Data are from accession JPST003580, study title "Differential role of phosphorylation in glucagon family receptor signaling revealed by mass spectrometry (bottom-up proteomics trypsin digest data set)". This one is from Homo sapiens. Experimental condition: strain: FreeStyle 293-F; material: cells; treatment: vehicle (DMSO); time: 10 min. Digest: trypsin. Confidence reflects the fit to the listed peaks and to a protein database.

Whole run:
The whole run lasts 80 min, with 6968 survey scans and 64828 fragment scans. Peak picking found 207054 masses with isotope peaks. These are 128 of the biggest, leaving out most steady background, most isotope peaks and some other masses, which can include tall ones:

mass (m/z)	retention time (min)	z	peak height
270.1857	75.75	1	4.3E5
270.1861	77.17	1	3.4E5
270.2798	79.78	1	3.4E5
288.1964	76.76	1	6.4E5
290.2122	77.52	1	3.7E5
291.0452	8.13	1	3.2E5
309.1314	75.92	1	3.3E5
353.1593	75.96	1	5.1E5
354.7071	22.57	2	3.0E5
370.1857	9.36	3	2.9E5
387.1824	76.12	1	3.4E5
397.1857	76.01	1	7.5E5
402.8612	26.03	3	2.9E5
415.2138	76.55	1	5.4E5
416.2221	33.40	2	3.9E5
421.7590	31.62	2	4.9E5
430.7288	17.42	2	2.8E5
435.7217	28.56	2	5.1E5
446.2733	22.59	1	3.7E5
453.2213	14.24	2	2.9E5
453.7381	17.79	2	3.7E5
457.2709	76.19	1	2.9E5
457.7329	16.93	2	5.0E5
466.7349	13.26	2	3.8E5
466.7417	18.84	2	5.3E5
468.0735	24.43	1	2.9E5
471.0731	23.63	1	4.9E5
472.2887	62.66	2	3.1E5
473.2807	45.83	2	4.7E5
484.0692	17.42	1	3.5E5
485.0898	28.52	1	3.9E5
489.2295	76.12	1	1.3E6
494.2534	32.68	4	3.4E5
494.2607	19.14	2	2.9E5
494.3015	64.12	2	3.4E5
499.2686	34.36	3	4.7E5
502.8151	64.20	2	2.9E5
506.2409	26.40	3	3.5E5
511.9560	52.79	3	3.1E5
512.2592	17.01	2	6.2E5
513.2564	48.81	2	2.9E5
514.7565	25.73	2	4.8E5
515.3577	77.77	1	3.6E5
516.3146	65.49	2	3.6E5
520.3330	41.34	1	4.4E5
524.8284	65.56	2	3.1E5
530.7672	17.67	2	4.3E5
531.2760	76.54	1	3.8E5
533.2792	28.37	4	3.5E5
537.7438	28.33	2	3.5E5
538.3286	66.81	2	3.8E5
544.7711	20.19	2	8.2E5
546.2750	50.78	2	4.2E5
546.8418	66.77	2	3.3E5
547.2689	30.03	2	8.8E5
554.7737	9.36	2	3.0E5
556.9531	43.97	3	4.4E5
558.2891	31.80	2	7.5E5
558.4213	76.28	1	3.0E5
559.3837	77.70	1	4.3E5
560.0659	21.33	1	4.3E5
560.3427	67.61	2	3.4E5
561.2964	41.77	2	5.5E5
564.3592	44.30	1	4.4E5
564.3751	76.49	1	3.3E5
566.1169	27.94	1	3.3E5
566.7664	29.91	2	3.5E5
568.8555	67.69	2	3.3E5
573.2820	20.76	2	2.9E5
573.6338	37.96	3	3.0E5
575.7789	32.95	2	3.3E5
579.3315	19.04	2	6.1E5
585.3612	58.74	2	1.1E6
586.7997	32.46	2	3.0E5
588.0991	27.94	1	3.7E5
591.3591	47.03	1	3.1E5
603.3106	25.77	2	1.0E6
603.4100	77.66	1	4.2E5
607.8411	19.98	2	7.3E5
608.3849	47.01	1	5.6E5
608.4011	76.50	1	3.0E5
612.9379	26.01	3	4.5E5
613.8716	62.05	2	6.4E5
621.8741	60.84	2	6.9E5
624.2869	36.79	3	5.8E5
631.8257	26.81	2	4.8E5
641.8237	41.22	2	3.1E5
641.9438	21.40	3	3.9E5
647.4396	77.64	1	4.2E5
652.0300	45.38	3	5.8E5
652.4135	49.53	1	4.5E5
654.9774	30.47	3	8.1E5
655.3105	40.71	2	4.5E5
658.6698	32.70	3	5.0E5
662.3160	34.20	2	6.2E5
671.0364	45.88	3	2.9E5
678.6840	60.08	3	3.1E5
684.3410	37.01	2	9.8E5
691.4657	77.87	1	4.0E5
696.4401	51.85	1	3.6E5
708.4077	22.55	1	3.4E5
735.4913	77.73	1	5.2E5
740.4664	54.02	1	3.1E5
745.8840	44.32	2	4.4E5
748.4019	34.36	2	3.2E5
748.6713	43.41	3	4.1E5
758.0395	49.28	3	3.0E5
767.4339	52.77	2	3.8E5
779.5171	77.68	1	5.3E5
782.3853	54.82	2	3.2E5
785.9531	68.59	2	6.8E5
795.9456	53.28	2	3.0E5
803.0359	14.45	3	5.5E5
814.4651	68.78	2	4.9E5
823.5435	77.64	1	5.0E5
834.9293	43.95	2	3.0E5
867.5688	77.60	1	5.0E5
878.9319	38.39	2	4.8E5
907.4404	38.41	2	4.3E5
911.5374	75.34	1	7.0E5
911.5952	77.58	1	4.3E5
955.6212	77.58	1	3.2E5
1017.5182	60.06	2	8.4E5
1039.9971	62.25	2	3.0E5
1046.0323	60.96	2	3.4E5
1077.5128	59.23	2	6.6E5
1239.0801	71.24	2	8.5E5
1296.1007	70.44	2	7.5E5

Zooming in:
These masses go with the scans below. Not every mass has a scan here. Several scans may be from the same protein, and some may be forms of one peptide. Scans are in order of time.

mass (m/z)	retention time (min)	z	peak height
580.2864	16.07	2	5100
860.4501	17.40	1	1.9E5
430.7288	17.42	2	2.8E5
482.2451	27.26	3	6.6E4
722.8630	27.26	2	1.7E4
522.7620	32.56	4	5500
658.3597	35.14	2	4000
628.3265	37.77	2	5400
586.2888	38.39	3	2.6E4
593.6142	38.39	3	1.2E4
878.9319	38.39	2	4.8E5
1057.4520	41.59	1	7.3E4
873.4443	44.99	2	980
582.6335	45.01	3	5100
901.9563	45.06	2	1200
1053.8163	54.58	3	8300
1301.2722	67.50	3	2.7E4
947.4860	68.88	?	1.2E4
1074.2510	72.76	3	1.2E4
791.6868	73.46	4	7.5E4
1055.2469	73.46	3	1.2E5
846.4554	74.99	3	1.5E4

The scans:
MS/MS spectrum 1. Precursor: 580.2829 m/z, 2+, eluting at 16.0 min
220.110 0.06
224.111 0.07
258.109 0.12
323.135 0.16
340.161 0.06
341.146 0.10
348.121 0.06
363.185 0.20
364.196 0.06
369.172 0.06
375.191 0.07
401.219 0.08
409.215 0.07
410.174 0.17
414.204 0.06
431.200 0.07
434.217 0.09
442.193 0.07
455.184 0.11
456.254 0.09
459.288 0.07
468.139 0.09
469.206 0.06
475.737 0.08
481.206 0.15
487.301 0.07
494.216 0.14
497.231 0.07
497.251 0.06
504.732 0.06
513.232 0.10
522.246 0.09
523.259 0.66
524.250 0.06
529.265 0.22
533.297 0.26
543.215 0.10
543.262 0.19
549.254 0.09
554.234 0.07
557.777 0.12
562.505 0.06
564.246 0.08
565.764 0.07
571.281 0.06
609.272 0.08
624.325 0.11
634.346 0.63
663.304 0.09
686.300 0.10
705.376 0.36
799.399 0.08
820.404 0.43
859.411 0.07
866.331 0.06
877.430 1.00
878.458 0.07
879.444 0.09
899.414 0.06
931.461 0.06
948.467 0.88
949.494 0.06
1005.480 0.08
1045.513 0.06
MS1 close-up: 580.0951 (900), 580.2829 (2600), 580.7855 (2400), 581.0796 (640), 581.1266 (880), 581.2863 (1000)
Peaks accounted for: none
Best candidate: none found

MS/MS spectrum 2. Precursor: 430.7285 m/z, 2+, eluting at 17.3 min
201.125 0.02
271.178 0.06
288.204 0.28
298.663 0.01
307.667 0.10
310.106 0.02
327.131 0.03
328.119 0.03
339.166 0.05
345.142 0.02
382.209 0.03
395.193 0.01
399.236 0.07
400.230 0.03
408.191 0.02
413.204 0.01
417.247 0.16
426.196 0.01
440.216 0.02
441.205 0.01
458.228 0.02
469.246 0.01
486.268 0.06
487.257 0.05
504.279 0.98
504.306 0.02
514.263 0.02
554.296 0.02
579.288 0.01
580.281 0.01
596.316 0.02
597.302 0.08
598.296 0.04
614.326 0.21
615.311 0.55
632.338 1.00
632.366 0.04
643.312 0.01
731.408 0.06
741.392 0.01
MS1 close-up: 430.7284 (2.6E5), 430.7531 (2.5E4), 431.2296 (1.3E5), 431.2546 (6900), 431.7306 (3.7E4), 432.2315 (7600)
Peaks accounted for: 288.20 (y2+ +LR); 417.25 (y3+ +E); 504.28 (y4+ +S); 632.34 (y5+ +Q); 731.41 (y6+ +V); 271.18 (y2-NH3+); 399.24 (y3-H2O+); 486.27 (y4-H2O+); 487.26 (y4-NH3+); 614.33 (y5-H2O+); 615.31 (y5-NH3+); 307.67 (y5-H2O++); 339.17 (b3-H2O+); 426.20 (b4-H2O+); 201.13 (a2+); 327.13 (internal QSE-H2O); 345.14 (internal QSE); 458.23 (internal QSEL)
Best candidate: EVQSELR 0.95

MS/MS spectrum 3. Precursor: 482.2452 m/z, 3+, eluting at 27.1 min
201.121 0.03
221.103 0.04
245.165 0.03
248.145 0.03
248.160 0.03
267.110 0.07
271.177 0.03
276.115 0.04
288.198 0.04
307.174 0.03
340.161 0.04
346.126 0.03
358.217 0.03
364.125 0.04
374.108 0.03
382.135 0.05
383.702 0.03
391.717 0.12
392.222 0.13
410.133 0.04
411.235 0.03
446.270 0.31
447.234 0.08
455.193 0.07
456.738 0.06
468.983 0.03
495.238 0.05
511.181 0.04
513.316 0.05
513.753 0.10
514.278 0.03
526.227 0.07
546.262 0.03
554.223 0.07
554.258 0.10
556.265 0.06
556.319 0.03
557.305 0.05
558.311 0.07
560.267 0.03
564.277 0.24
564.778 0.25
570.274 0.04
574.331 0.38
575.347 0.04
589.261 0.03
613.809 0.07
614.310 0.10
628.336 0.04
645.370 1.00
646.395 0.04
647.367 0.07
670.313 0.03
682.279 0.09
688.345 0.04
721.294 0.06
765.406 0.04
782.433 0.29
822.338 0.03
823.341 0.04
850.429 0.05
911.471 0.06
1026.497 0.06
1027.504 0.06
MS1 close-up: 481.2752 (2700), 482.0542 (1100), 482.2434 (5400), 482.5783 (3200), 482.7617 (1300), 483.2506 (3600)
Peaks accounted for: 446.27 (y4+); 574.33 (y5+ +Q); 645.37 (y6+ +A); 782.43 (y7+ +H); 391.72 (y7++); 911.47 (y8+ +E); 1026.50 (y9+ +D); 513.75 (y9++); 564.28 (y10++ +T); 613.81 (y11++ +V); 271.18 (y2-NH3+); 556.32 (y5-H2O+); 557.31 (y5-NH3+); 628.34 (y6-NH3+); 765.41 (y7-NH3+); 447.23 (y8-H2O++); 267.11 (internal EH); 346.13 (internal TDE); 364.13 (internal DEH-H2O); 382.14 (internal DEH); 564.78 (y10++ 13C); 1027.50 (y9+ 13C)
Best candidate: AFVTDEHAQGTLR 0.99

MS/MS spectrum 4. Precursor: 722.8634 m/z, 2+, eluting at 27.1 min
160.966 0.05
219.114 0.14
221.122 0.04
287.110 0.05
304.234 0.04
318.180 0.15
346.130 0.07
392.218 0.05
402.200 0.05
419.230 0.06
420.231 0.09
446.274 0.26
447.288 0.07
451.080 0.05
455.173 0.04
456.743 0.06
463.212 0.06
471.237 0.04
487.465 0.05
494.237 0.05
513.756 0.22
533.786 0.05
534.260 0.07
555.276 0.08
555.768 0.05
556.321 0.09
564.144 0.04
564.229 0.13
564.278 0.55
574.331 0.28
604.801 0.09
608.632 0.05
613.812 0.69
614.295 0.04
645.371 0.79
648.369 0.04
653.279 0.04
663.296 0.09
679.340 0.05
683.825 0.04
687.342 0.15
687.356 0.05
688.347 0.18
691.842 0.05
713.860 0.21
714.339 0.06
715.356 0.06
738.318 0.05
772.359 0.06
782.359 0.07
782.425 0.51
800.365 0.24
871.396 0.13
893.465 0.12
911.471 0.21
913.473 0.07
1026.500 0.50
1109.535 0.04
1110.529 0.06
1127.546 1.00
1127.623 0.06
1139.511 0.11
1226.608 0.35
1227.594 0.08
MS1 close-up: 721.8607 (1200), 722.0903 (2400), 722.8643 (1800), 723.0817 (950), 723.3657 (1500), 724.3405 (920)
Same neutral mass as scan 3, in a different charge state and at about the same time. Recurring here: that scan's y5+, y6+, y7+, y8+, y9+, y9++, y10++ and y11++.
Peaks accounted for: 446.27 (y4+); 574.33 (y5+ +Q); 645.37 (y6+ +A); 782.43 (y7+ +H); 911.47 (y8+ +E); 1026.50 (y9+ +D); 513.76 (y9++); 1127.55 (y10+ +T); 564.28 (y10++); 1226.61 (y11+ +V); 613.81 (y11++); 687.34 (y12++ +F); 219.11 (b2+ +AF); 318.18 (b3+ +V); 419.23 (b4+ +T); 534.26 (b5+ +D); 663.30 (b6+ +E); 800.37 (b7+ +H); 871.40 (b8+ +A); 556.32 (y5-H2O+); 893.47 (y8-H2O+); 1109.54 (y10-H2O+); 1110.53 (y10-NH3+); 555.28 (y10-H2O++); 555.77 (y10-NH3++); 604.80 (y11-H2O++); 782.36 (b7-H2O+); 1139.51 (b11-H2O+); 713.86 (prec-H2O++)
Best candidate: AFVTDEHAQGTLR 0.99

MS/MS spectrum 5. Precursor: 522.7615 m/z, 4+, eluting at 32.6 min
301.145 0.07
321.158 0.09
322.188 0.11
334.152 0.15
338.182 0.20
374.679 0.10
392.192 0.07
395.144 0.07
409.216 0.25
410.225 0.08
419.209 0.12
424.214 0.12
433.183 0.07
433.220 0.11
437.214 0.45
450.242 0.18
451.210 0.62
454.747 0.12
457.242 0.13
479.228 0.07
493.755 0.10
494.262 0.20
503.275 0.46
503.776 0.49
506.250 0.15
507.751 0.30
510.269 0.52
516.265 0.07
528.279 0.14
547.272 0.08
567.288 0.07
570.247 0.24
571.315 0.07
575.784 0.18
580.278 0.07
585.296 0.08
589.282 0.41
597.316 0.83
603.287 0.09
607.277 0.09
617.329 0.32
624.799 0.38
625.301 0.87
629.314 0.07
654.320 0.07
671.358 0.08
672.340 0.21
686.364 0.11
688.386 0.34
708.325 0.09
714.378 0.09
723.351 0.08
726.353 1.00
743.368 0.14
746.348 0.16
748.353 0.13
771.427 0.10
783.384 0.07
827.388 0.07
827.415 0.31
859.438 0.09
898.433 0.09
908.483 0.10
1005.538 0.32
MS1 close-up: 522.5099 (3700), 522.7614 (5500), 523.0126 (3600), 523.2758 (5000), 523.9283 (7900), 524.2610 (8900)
Peaks accounted for: 338.18 (y2+ +YR); 409.22 (y3+ +A); 510.27 (y4+ +T); 625.30 (y5+ +D); 726.35 (y6+ +T); 570.25 (b4+); 334.15 (b5++ +P); 451.21 (b7++ +PH); 301.15 (b7+++); 507.75 (b8++ +I); 589.28 (b9++ +Y); 624.80 (b10++ +A); 321.16 (y2-NH3+); 392.19 (y3-NH3+); 607.28 (y5-H2O+); 708.33 (y6-H2O+); 585.30 (y10-NH3++); 506.25 (b4-CH4SO+); 746.35 (b6-H2O+); 580.28 (b9-H2O++); 672.34 (b11-H2O++); 723.35 (b12-NH3++)
Best candidate: RHEM(ox)PPHIYAITDTAYR at M+1 0.90

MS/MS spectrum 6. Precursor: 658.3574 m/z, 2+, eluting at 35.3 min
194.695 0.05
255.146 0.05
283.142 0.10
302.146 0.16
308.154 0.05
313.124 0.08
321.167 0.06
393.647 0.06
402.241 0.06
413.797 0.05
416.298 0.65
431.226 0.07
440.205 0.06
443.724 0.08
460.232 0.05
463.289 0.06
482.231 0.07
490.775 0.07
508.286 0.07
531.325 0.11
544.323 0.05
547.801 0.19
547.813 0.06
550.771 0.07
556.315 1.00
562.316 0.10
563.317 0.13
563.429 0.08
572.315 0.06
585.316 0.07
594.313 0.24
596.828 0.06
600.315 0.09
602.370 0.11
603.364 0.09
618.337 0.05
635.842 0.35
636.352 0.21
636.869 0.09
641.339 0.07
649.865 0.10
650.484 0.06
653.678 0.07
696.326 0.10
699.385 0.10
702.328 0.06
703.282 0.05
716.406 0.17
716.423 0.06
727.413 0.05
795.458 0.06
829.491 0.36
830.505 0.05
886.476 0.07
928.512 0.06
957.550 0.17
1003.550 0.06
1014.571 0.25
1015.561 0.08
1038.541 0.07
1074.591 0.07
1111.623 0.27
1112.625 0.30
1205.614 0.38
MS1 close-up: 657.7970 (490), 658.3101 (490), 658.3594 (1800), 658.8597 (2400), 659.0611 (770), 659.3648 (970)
Peaks accounted for: 416.30 (y3+ +LRK); 531.33 (y4+ +D); 602.37 (y5+ +A); 716.41 (y6+ +N); 829.49 (y7+ +L); 957.55 (y8+ +Q); 1014.57 (y9+ +G); 1111.62 (y10+ +P); 556.32 (y10++); 600.32 (b5+); 699.39 (y6-NH3+); 547.80 (y10-NH3++); 283.14 (internal PGQ); 1112.63 (y10+ 13C)
Best candidate: (cam)-FPGQLNADLRK 0.80

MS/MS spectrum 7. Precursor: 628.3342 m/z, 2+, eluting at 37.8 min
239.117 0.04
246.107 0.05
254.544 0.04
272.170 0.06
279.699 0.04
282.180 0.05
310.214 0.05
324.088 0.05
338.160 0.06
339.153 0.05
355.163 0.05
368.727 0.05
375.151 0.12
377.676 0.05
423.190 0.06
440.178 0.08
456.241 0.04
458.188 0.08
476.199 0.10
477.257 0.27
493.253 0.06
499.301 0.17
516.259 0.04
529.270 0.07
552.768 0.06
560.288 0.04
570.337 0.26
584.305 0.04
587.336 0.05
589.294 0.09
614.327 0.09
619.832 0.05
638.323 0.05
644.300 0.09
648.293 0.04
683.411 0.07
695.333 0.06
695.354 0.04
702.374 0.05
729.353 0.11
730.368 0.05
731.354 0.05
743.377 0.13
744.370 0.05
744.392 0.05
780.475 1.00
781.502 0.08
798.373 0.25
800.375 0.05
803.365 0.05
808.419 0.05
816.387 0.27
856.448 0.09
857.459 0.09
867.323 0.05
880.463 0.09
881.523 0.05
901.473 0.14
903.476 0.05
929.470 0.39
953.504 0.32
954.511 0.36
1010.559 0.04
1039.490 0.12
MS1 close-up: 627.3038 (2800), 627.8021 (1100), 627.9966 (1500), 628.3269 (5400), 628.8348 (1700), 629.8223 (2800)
Peaks accounted for: 272.17 (y2+ +PR); 499.30 (y5+ +GGL); 570.34 (y6+ +A); 683.41 (y7+ +L); 780.48 (y8+ +P); 881.52 (y9+ +T); 1010.56 (y10+ +E); 246.11 (b3+ +SSA); 375.15 (b4+ +E); 476.20 (b5+ +T); 458.19 (b5-H2O+); 619.83 (prec-NH3++); 282.18 (internal PLA)
Best candidate: SSAETPLAGGLPR 0.99

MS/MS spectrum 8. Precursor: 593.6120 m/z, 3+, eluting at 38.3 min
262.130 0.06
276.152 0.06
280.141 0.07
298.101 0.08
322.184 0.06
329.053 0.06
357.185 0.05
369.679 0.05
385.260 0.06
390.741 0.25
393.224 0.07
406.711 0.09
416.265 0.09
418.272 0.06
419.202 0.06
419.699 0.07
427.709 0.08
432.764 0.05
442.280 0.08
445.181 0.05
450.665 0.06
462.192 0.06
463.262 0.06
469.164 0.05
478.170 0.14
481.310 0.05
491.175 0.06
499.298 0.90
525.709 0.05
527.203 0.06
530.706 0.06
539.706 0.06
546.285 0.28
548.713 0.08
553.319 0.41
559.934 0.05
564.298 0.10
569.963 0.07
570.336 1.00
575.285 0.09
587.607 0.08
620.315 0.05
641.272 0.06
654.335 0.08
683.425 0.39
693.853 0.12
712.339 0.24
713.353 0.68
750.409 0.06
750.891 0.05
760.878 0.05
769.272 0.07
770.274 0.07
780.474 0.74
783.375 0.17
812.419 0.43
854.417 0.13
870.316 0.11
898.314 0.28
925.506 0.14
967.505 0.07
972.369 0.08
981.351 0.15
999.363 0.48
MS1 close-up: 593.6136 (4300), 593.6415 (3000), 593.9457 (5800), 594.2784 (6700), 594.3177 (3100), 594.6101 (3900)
Peaks accounted for: 385.26 (y3+ +LPR); 442.28 (y4+ +G); 499.30 (y5+ +G); 570.34 (y6+ +A); 683.43 (y7+ +L); 780.47 (y8+ +P); 390.74 (y8++); 760.88 (y15++); 898.31 (b10+); 999.36 (b11+ +T); 553.32 (y6-NH3+); 981.35 (b11-H2O+); 587.61 (prec-H2O+++)
Best candidate: GGGSQDSSAETPLAGGLPR plus a sodium ion in place of a proton (+21.982 Da), site not determined 0.40

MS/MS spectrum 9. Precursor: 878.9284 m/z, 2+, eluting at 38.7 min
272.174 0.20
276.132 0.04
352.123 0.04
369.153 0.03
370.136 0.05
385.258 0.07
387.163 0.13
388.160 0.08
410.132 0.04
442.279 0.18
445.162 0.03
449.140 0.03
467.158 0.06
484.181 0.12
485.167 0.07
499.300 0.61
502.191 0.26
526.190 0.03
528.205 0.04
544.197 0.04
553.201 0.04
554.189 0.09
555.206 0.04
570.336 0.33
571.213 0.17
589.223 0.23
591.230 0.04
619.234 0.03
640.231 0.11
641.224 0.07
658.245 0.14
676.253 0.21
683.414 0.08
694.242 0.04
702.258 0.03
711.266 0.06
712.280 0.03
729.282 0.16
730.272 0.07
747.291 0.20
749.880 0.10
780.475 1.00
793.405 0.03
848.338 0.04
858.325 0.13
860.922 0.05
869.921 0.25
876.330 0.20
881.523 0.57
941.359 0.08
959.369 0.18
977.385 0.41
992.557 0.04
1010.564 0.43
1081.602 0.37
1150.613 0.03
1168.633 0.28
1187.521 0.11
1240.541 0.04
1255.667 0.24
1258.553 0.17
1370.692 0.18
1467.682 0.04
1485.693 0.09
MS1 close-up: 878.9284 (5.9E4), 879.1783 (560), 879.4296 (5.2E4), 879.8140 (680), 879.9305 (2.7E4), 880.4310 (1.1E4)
Compared with scan 7, the neutral mass is about 501.19 Da heavier. Shared peaks include that scan's y2+, y5+, y6+, y8+, y9+ and y10+. Moved by the same mass: scan 7's b3+ to 747.29 (b9+ here), b4+ to 876.33 (b10+ here), b5+ to 977.39 (b11+ here).
Peaks accounted for: 272.17 (y2+ +PR); 385.26 (y3+ +L); 442.28 (y4+ +G); 499.30 (y5+ +G); 570.34 (y6+ +A); 780.48 (y8+ +PL); 881.52 (y9+ +T); 1010.56 (y10+ +E); 1081.60 (y11+ +A); 1168.63 (y12+ +S); 1255.67 (y13+ +S); 1370.69 (y14+ +D); 749.88 (y15++ +Q); 387.16 (b5+); 502.19 (b6+ +D); 589.22 (b7+ +S); 676.25 (b8+ +S); 747.29 (b9+ +A); 876.33 (b10+ +E); 977.39 (b11+ +T); 1187.52 (b13+ +PL); 1258.55 (b14+ +A); 1485.69 (b17+ +GGL); 992.56 (y10-H2O+); 1150.61 (y12-H2O+); 369.15 (b5-H2O+); 370.14 (b5-NH3+); 484.18 (b6-H2O+); 485.17 (b6-NH3+); 571.21 (b7-H2O+); 658.25 (b8-H2O+); 729.28 (b9-H2O+); 730.27 (b9-NH3+); 858.33 (b10-H2O+); 959.37 (b11-H2O+); 1240.54 (b14-H2O+); 1467.68 (b17-H2O+); 848.34 (a10+); 869.92 (prec-H2O++)
Best candidate: GGGSQDSSAETPLAGGLPR 0.99

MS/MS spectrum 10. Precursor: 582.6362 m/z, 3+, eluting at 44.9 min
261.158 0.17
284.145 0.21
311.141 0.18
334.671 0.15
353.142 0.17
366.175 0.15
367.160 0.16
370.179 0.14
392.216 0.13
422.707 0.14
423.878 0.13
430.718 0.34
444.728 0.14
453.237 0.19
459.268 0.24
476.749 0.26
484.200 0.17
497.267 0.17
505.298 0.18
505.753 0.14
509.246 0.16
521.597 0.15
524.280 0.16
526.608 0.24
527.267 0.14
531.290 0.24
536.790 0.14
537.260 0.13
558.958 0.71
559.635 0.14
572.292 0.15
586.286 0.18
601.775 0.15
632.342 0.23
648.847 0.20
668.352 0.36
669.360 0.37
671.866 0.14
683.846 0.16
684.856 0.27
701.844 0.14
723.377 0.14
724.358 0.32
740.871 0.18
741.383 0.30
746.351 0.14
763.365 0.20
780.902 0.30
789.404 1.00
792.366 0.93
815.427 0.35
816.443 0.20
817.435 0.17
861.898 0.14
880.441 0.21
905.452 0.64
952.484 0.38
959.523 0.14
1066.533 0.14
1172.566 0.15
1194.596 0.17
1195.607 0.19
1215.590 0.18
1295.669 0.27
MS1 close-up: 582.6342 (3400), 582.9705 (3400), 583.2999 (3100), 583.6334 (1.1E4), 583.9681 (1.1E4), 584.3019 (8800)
Peaks accounted for: 392.22 (y4+); 505.30 (y5+ +L); 668.35 (y6+ +Y); 815.43 (y7+ +F); 952.48 (y8+ +H); 476.75 (y8++); 1194.60 (y10+ +LE); 1295.67 (y11+ +T); 683.85 (y12++ +A); 740.87 (y13++ +N); 789.40 (y14++ +P); 780.90 (y14-NH3++); 763.37 (b14-NH3++); 497.27 (internal PNATL); 1195.61 (y10+ 13C)
Best candidate: APPNATLEHFYLTSGK 0.99

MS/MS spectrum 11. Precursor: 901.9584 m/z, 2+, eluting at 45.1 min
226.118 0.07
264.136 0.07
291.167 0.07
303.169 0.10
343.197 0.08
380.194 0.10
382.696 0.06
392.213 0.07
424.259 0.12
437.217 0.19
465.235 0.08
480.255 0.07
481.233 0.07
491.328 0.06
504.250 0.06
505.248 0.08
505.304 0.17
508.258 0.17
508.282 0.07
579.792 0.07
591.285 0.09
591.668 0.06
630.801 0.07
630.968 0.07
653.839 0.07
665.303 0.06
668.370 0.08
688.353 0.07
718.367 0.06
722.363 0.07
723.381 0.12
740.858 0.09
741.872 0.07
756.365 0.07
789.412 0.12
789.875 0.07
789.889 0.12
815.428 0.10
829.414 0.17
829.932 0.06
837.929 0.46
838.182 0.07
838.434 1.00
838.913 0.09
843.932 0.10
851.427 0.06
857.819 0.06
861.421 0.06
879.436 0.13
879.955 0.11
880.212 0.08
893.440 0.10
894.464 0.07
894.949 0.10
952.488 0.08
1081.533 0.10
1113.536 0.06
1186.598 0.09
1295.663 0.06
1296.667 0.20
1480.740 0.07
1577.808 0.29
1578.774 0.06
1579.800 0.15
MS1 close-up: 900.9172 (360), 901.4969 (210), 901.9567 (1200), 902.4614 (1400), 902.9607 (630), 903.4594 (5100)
Compared with scan 10, the neutral mass is about 57.02 Da heavier. Shared peaks include that scan's y4+, y5+, y7+, y8+, y11+ and y14++.
Peaks accounted for: 291.17 (y3+ +SGK); 392.21 (y4+ +T); 505.30 (y5+ +L); 668.37 (y6+ +Y); 815.43 (y7+ +F); 952.49 (y8+ +H); 1081.53 (y9+ +E); 1295.66 (y11+ +TL); 1480.74 (y13+ +NA); 1577.81 (y14+ +P); 789.41 (y14++); 837.93 (y15++ +P); 226.12 (b2+ +(cam)-AP); 437.22 (b4+ +PN); 508.26 (b5+ +A); 851.43 (b8+ +TLE); 829.41 (y15-NH3++); 591.29 (b6-H2O+); 480.26 (a5+); 893.44 (prec-NH3++); 380.19 (internal LEH); 465.24 (internal YLTS)
Best candidate: (cam)-APPNATLEHFYLTSGK 0.90

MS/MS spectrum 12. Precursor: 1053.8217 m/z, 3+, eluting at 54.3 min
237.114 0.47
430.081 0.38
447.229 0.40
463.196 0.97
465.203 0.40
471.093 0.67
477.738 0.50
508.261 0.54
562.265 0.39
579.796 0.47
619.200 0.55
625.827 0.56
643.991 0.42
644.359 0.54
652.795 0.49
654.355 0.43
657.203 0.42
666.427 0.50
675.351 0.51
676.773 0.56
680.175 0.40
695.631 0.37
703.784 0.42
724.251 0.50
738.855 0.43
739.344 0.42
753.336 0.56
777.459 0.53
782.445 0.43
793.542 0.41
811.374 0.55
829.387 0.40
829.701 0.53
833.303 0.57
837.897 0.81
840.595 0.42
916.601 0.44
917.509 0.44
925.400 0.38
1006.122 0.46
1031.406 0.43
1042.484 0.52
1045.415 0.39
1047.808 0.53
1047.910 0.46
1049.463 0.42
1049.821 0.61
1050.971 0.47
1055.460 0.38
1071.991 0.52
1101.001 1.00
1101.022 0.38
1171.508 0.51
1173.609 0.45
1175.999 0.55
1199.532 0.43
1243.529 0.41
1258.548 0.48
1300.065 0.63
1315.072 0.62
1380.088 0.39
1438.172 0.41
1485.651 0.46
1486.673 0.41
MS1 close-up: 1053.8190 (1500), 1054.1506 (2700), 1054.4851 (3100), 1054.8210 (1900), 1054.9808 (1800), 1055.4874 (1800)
Peaks accounted for: 837.90 (y15++); 1199.53 (y21++); 463.20 (b3+ +FWE); 562.27 (b4+ +V); 675.35 (b5+ +I); 1485.65 (b12+); 1258.55 (b22++); 1315.07 (b23++ +L); 829.39 (y15-NH3++); 1047.81 (prec-H2O+++)
Best candidate: FWEVISDEH(cam)GIDPTGTYHGDSDLQLDR 0.20 / FWEVISDE(cam)HGIDPTGTYHGDSDLQLDR 0.05
The peaks do not settle the modification site.

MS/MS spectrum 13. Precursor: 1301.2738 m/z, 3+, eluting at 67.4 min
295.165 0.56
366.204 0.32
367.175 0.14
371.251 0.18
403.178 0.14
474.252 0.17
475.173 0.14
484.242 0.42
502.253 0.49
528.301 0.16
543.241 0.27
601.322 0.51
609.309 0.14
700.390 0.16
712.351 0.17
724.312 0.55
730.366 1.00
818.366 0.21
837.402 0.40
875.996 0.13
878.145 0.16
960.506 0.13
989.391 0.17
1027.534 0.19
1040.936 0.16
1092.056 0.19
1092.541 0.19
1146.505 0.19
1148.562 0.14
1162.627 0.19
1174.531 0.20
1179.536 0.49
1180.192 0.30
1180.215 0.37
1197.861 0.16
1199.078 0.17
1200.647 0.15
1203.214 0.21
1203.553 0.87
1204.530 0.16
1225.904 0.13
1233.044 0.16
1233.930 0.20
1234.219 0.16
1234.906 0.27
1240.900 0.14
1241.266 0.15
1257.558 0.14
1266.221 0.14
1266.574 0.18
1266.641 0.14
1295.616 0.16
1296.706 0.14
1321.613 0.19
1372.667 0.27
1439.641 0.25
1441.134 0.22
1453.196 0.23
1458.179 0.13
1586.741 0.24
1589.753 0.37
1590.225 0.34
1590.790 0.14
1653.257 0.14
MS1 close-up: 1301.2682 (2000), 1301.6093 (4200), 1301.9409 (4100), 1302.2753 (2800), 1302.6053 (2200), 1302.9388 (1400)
Peaks accounted for: 295.17 (y2+ +LY); 366.20 (y3+ +A); 724.31 (y6+ +DNE); 837.40 (y7+ +I); 1586.74 (y27++); 403.18 (b4+); 502.25 (b5+ +V); 601.32 (b6+ +V); 730.37 (b7+ +E); 1148.56 (b21++); 1453.20 (b26++); 1589.75 (b28++ +C(cam)I); 1204.53 (y20-H2O++); 484.24 (b5-H2O+); 712.35 (b7-H2O+); 1372.67 (b13-NH3+); 1295.62 (prec-NH3+++)
Best candidate: VSDTVVEPYNATLSVHQLVENTDETYC(cam)IDNEALY 0.90

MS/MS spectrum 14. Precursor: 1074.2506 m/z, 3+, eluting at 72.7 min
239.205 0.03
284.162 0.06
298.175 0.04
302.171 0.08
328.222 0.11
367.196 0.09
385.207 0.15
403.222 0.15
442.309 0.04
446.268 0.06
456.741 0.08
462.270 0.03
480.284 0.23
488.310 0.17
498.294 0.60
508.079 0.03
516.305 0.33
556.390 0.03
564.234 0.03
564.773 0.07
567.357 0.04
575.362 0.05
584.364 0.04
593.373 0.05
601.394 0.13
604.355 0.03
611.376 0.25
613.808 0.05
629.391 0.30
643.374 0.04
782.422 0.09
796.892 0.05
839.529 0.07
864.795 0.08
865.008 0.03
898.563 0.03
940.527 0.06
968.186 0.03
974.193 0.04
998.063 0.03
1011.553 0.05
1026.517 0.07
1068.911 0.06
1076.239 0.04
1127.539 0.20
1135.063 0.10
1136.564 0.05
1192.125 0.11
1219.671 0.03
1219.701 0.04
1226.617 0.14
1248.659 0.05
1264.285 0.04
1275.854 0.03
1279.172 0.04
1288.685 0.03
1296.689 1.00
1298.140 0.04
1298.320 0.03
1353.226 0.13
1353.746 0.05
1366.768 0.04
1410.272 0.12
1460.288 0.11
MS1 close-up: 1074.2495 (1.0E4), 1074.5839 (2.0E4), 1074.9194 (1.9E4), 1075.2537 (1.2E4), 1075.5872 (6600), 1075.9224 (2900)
Peaks accounted for: 446.27 (y4+); 782.42 (y7+ +HAQ); 1026.52 (y9+ +DE); 1127.54 (y10+ +T); 1226.62 (y11+ +V); 613.81 (y11++); 1135.06 (y20++); 1296.69 (y23++ +PLL); 1353.23 (y24++ +I); 1460.29 (y26++ +TL); 1011.55 (y27+++ +L); 302.17 (b3+ +STL); 403.22 (b4+ +T); 516.31 (b5+ +L); 629.39 (b6+ +I); 839.53 (b8+ +PL); 998.06 (b18++); 1288.69 (b23++); 284.16 (b3-H2O+); 385.21 (b4-H2O+); 498.29 (b5-H2O+); 611.38 (b6-H2O+); 488.31 (a5+); 601.39 (a6+); 328.22 (internal LTL)
Best candidate: STLTLIPLLGVH(cam)EVVFAFVTDEHAQGTLR 0.30 / STLTLIPLLGVHE(cam)VVFAFVTDEHAQGTLR 0.10
The peaks do not settle the modification site.

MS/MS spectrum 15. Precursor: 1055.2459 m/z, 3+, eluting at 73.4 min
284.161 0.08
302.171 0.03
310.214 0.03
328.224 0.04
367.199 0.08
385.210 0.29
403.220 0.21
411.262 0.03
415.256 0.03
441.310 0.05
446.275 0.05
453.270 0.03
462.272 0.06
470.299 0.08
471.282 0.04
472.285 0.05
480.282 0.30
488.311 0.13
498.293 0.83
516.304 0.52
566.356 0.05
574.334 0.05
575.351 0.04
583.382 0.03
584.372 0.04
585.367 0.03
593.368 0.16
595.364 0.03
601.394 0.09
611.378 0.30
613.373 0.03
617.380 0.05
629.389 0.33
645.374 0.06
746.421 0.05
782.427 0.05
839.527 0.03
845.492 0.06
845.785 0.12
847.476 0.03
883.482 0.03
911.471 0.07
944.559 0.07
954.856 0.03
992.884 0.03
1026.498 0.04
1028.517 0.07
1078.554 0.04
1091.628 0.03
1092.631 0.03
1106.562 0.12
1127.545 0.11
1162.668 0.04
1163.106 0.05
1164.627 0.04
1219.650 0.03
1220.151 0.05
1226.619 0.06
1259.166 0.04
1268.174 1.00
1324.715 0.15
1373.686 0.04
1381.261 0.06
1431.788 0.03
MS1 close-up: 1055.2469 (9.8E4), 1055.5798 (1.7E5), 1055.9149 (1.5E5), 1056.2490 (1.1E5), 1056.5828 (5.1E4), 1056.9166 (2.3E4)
Compared with scan 3, the neutral mass is about 1719.00 Da heavier. The peaks in common include scan 3's y4+, y5+, y6+, y7+, y8+ and y9+.
Peaks accounted for: 446.28 (y4+); 574.33 (y5+ +Q); 645.37 (y6+ +A); 782.43 (y7+ +H); 911.47 (y8+ +E); 1026.50 (y9+ +D); 1127.55 (y10+ +T); 1226.62 (y11+ +V); 1373.69 (y12+ +F); 1028.52 (y18++); 1106.56 (y20++ +GV); 1163.11 (y21++ +L); 1219.65 (y22++ +L); 1268.17 (y23++ +P); 1324.72 (y24++ +I); 1381.26 (y25++ +L); 1431.79 (y26++ +T); 954.86 (y26+++); 302.17 (b3+ +STL); 403.22 (b4+ +T); 516.30 (b5+ +L); 629.39 (b6+ +I); 839.53 (b8+ +PL); 1259.17 (y23-H2O++); 284.16 (b3-H2O+); 385.21 (b4-H2O+); 498.29 (b5-H2O+); 611.38 (b6-H2O+); 488.31 (a5+); 601.39 (a6+); 310.21 (internal LTL-H2O); 328.22 (internal LTL); 441.31 (internal LTLI); 617.38 (internal PLLGVH); 1220.15 (y22++ 13C)
Best candidate: STLTLIPLLGVHEVVFAFVTDEHAQGTLR 0.99

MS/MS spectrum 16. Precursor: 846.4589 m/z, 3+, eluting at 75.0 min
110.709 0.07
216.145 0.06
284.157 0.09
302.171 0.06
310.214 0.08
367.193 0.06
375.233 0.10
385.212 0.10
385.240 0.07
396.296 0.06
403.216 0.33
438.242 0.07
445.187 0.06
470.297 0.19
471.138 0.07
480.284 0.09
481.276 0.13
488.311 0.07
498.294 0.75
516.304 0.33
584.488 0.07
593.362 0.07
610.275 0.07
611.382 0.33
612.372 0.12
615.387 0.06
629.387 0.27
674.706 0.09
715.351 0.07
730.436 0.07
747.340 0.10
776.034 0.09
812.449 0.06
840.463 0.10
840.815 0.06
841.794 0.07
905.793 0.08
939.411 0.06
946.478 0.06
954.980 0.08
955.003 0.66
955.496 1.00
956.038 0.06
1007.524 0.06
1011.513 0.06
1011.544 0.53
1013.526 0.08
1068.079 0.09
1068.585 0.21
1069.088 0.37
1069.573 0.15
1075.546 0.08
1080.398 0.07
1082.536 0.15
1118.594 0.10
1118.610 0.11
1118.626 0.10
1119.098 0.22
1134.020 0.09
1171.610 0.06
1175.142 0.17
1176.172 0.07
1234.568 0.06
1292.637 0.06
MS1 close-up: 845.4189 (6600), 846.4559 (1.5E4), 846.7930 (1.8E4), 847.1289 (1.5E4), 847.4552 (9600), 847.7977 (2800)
Against scan 15, this peptide measures about 626.36 Da lighter. Recurring here: that scan's b3+, b4+, b5+ and b6+. Shifted by that mass, divided by the ion's charge: that scan's y12+ to 747.34 (y6+ here), y18++ to 715.35 (y12++ here), y23++ to 955.00 (y17++ here), y24++ to 1011.54 (y18++ here), y25++ to 1068.08 (y19++ here).
Peaks accounted for: 747.34 (y6+); 1292.64 (y11+); 715.35 (y12++ +H); 955.00 (y17++); 1011.54 (y18++ +I); 1068.08 (y19++ +L); 1118.61 (y20++ +T); 1175.14 (y21++ +L); 302.17 (b3+ +STL); 403.22 (b4+ +T); 516.30 (b5+ +L); 629.39 (b6+ +I); 284.16 (b3-H2O+); 385.21 (b4-H2O+); 498.29 (b5-H2O+); 611.38 (b6-H2O+); 488.31 (a5+); 840.46 (prec-H2O+++); 1068.59 (y19++ 13C); 1069.09 (y19++ 13C2)
Best candidate: STLTLIPLLGVHEVVFAFVTDEH 0.90

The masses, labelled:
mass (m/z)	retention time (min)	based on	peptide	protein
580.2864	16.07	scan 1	not assigned	-
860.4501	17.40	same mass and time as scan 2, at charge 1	EVQSELR	GCGR (or a close relative)
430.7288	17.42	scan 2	EVQSELR	GCGR (or a close relative)
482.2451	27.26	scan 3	AFVTDEHAQGTLR	GCGR
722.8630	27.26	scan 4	AFVTDEHAQGTLR	GCGR
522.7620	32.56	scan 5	RHEM(ox)PPHIYAITDTAYR at M+1	MYH9
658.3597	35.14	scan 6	(cam)-FPGQLNADLRK (uncertain)	TUBB (or a close relative), if the peptide is right
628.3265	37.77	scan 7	SSAETPLAGGLPR	GCGR
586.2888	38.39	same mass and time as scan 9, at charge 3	GGGSQDSSAETPLAGGLPR	GCGR
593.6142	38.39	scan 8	GGGSQDSSAETPLAGGLPR and a sodium ion in place of a proton (+21.982 Da), position not fixed by the fragments (only a guess)	GCGR, if the peptide is right
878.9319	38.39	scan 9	GGGSQDSSAETPLAGGLPR	GCGR
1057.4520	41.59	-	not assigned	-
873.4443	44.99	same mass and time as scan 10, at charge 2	APPNATLEHFYLTSGK	CERS2
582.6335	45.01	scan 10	APPNATLEHFYLTSGK	CERS2
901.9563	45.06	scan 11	(cam)-APPNATLEHFYLTSGK	CERS2
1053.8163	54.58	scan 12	FWEVISDEH(cam)GIDPTGTYHGDSDLQLDR (only a guess)	TUBB, if the peptide is right
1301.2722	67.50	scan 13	VSDTVVEPYNATLSVHQLVENTDETYC(cam)IDNEALY	TUBB (or a close relative)
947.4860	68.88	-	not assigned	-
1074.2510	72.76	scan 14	STLTLIPLLGVH(cam)EVVFAFVTDEHAQGTLR (only a guess)	GCGR, if the peptide is right
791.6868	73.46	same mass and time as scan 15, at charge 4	STLTLIPLLGVHEVVFAFVTDEHAQGTLR	GCGR
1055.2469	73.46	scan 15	STLTLIPLLGVHEVVFAFVTDEHAQGTLR	GCGR
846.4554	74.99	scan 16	STLTLIPLLGVHEVVFAFVTDEH	GCGR

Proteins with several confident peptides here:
- Scans 2, 3, 4, 7, 9, 15 and 16: 6 peptides of Glucagon receptor (GCGR, P47871). These scans cover residues 350-378, 406-412 and 453-471 of its 477 residues. 1 of the peptides could also come from a close relative. Scans 8 and 14 may belong here too.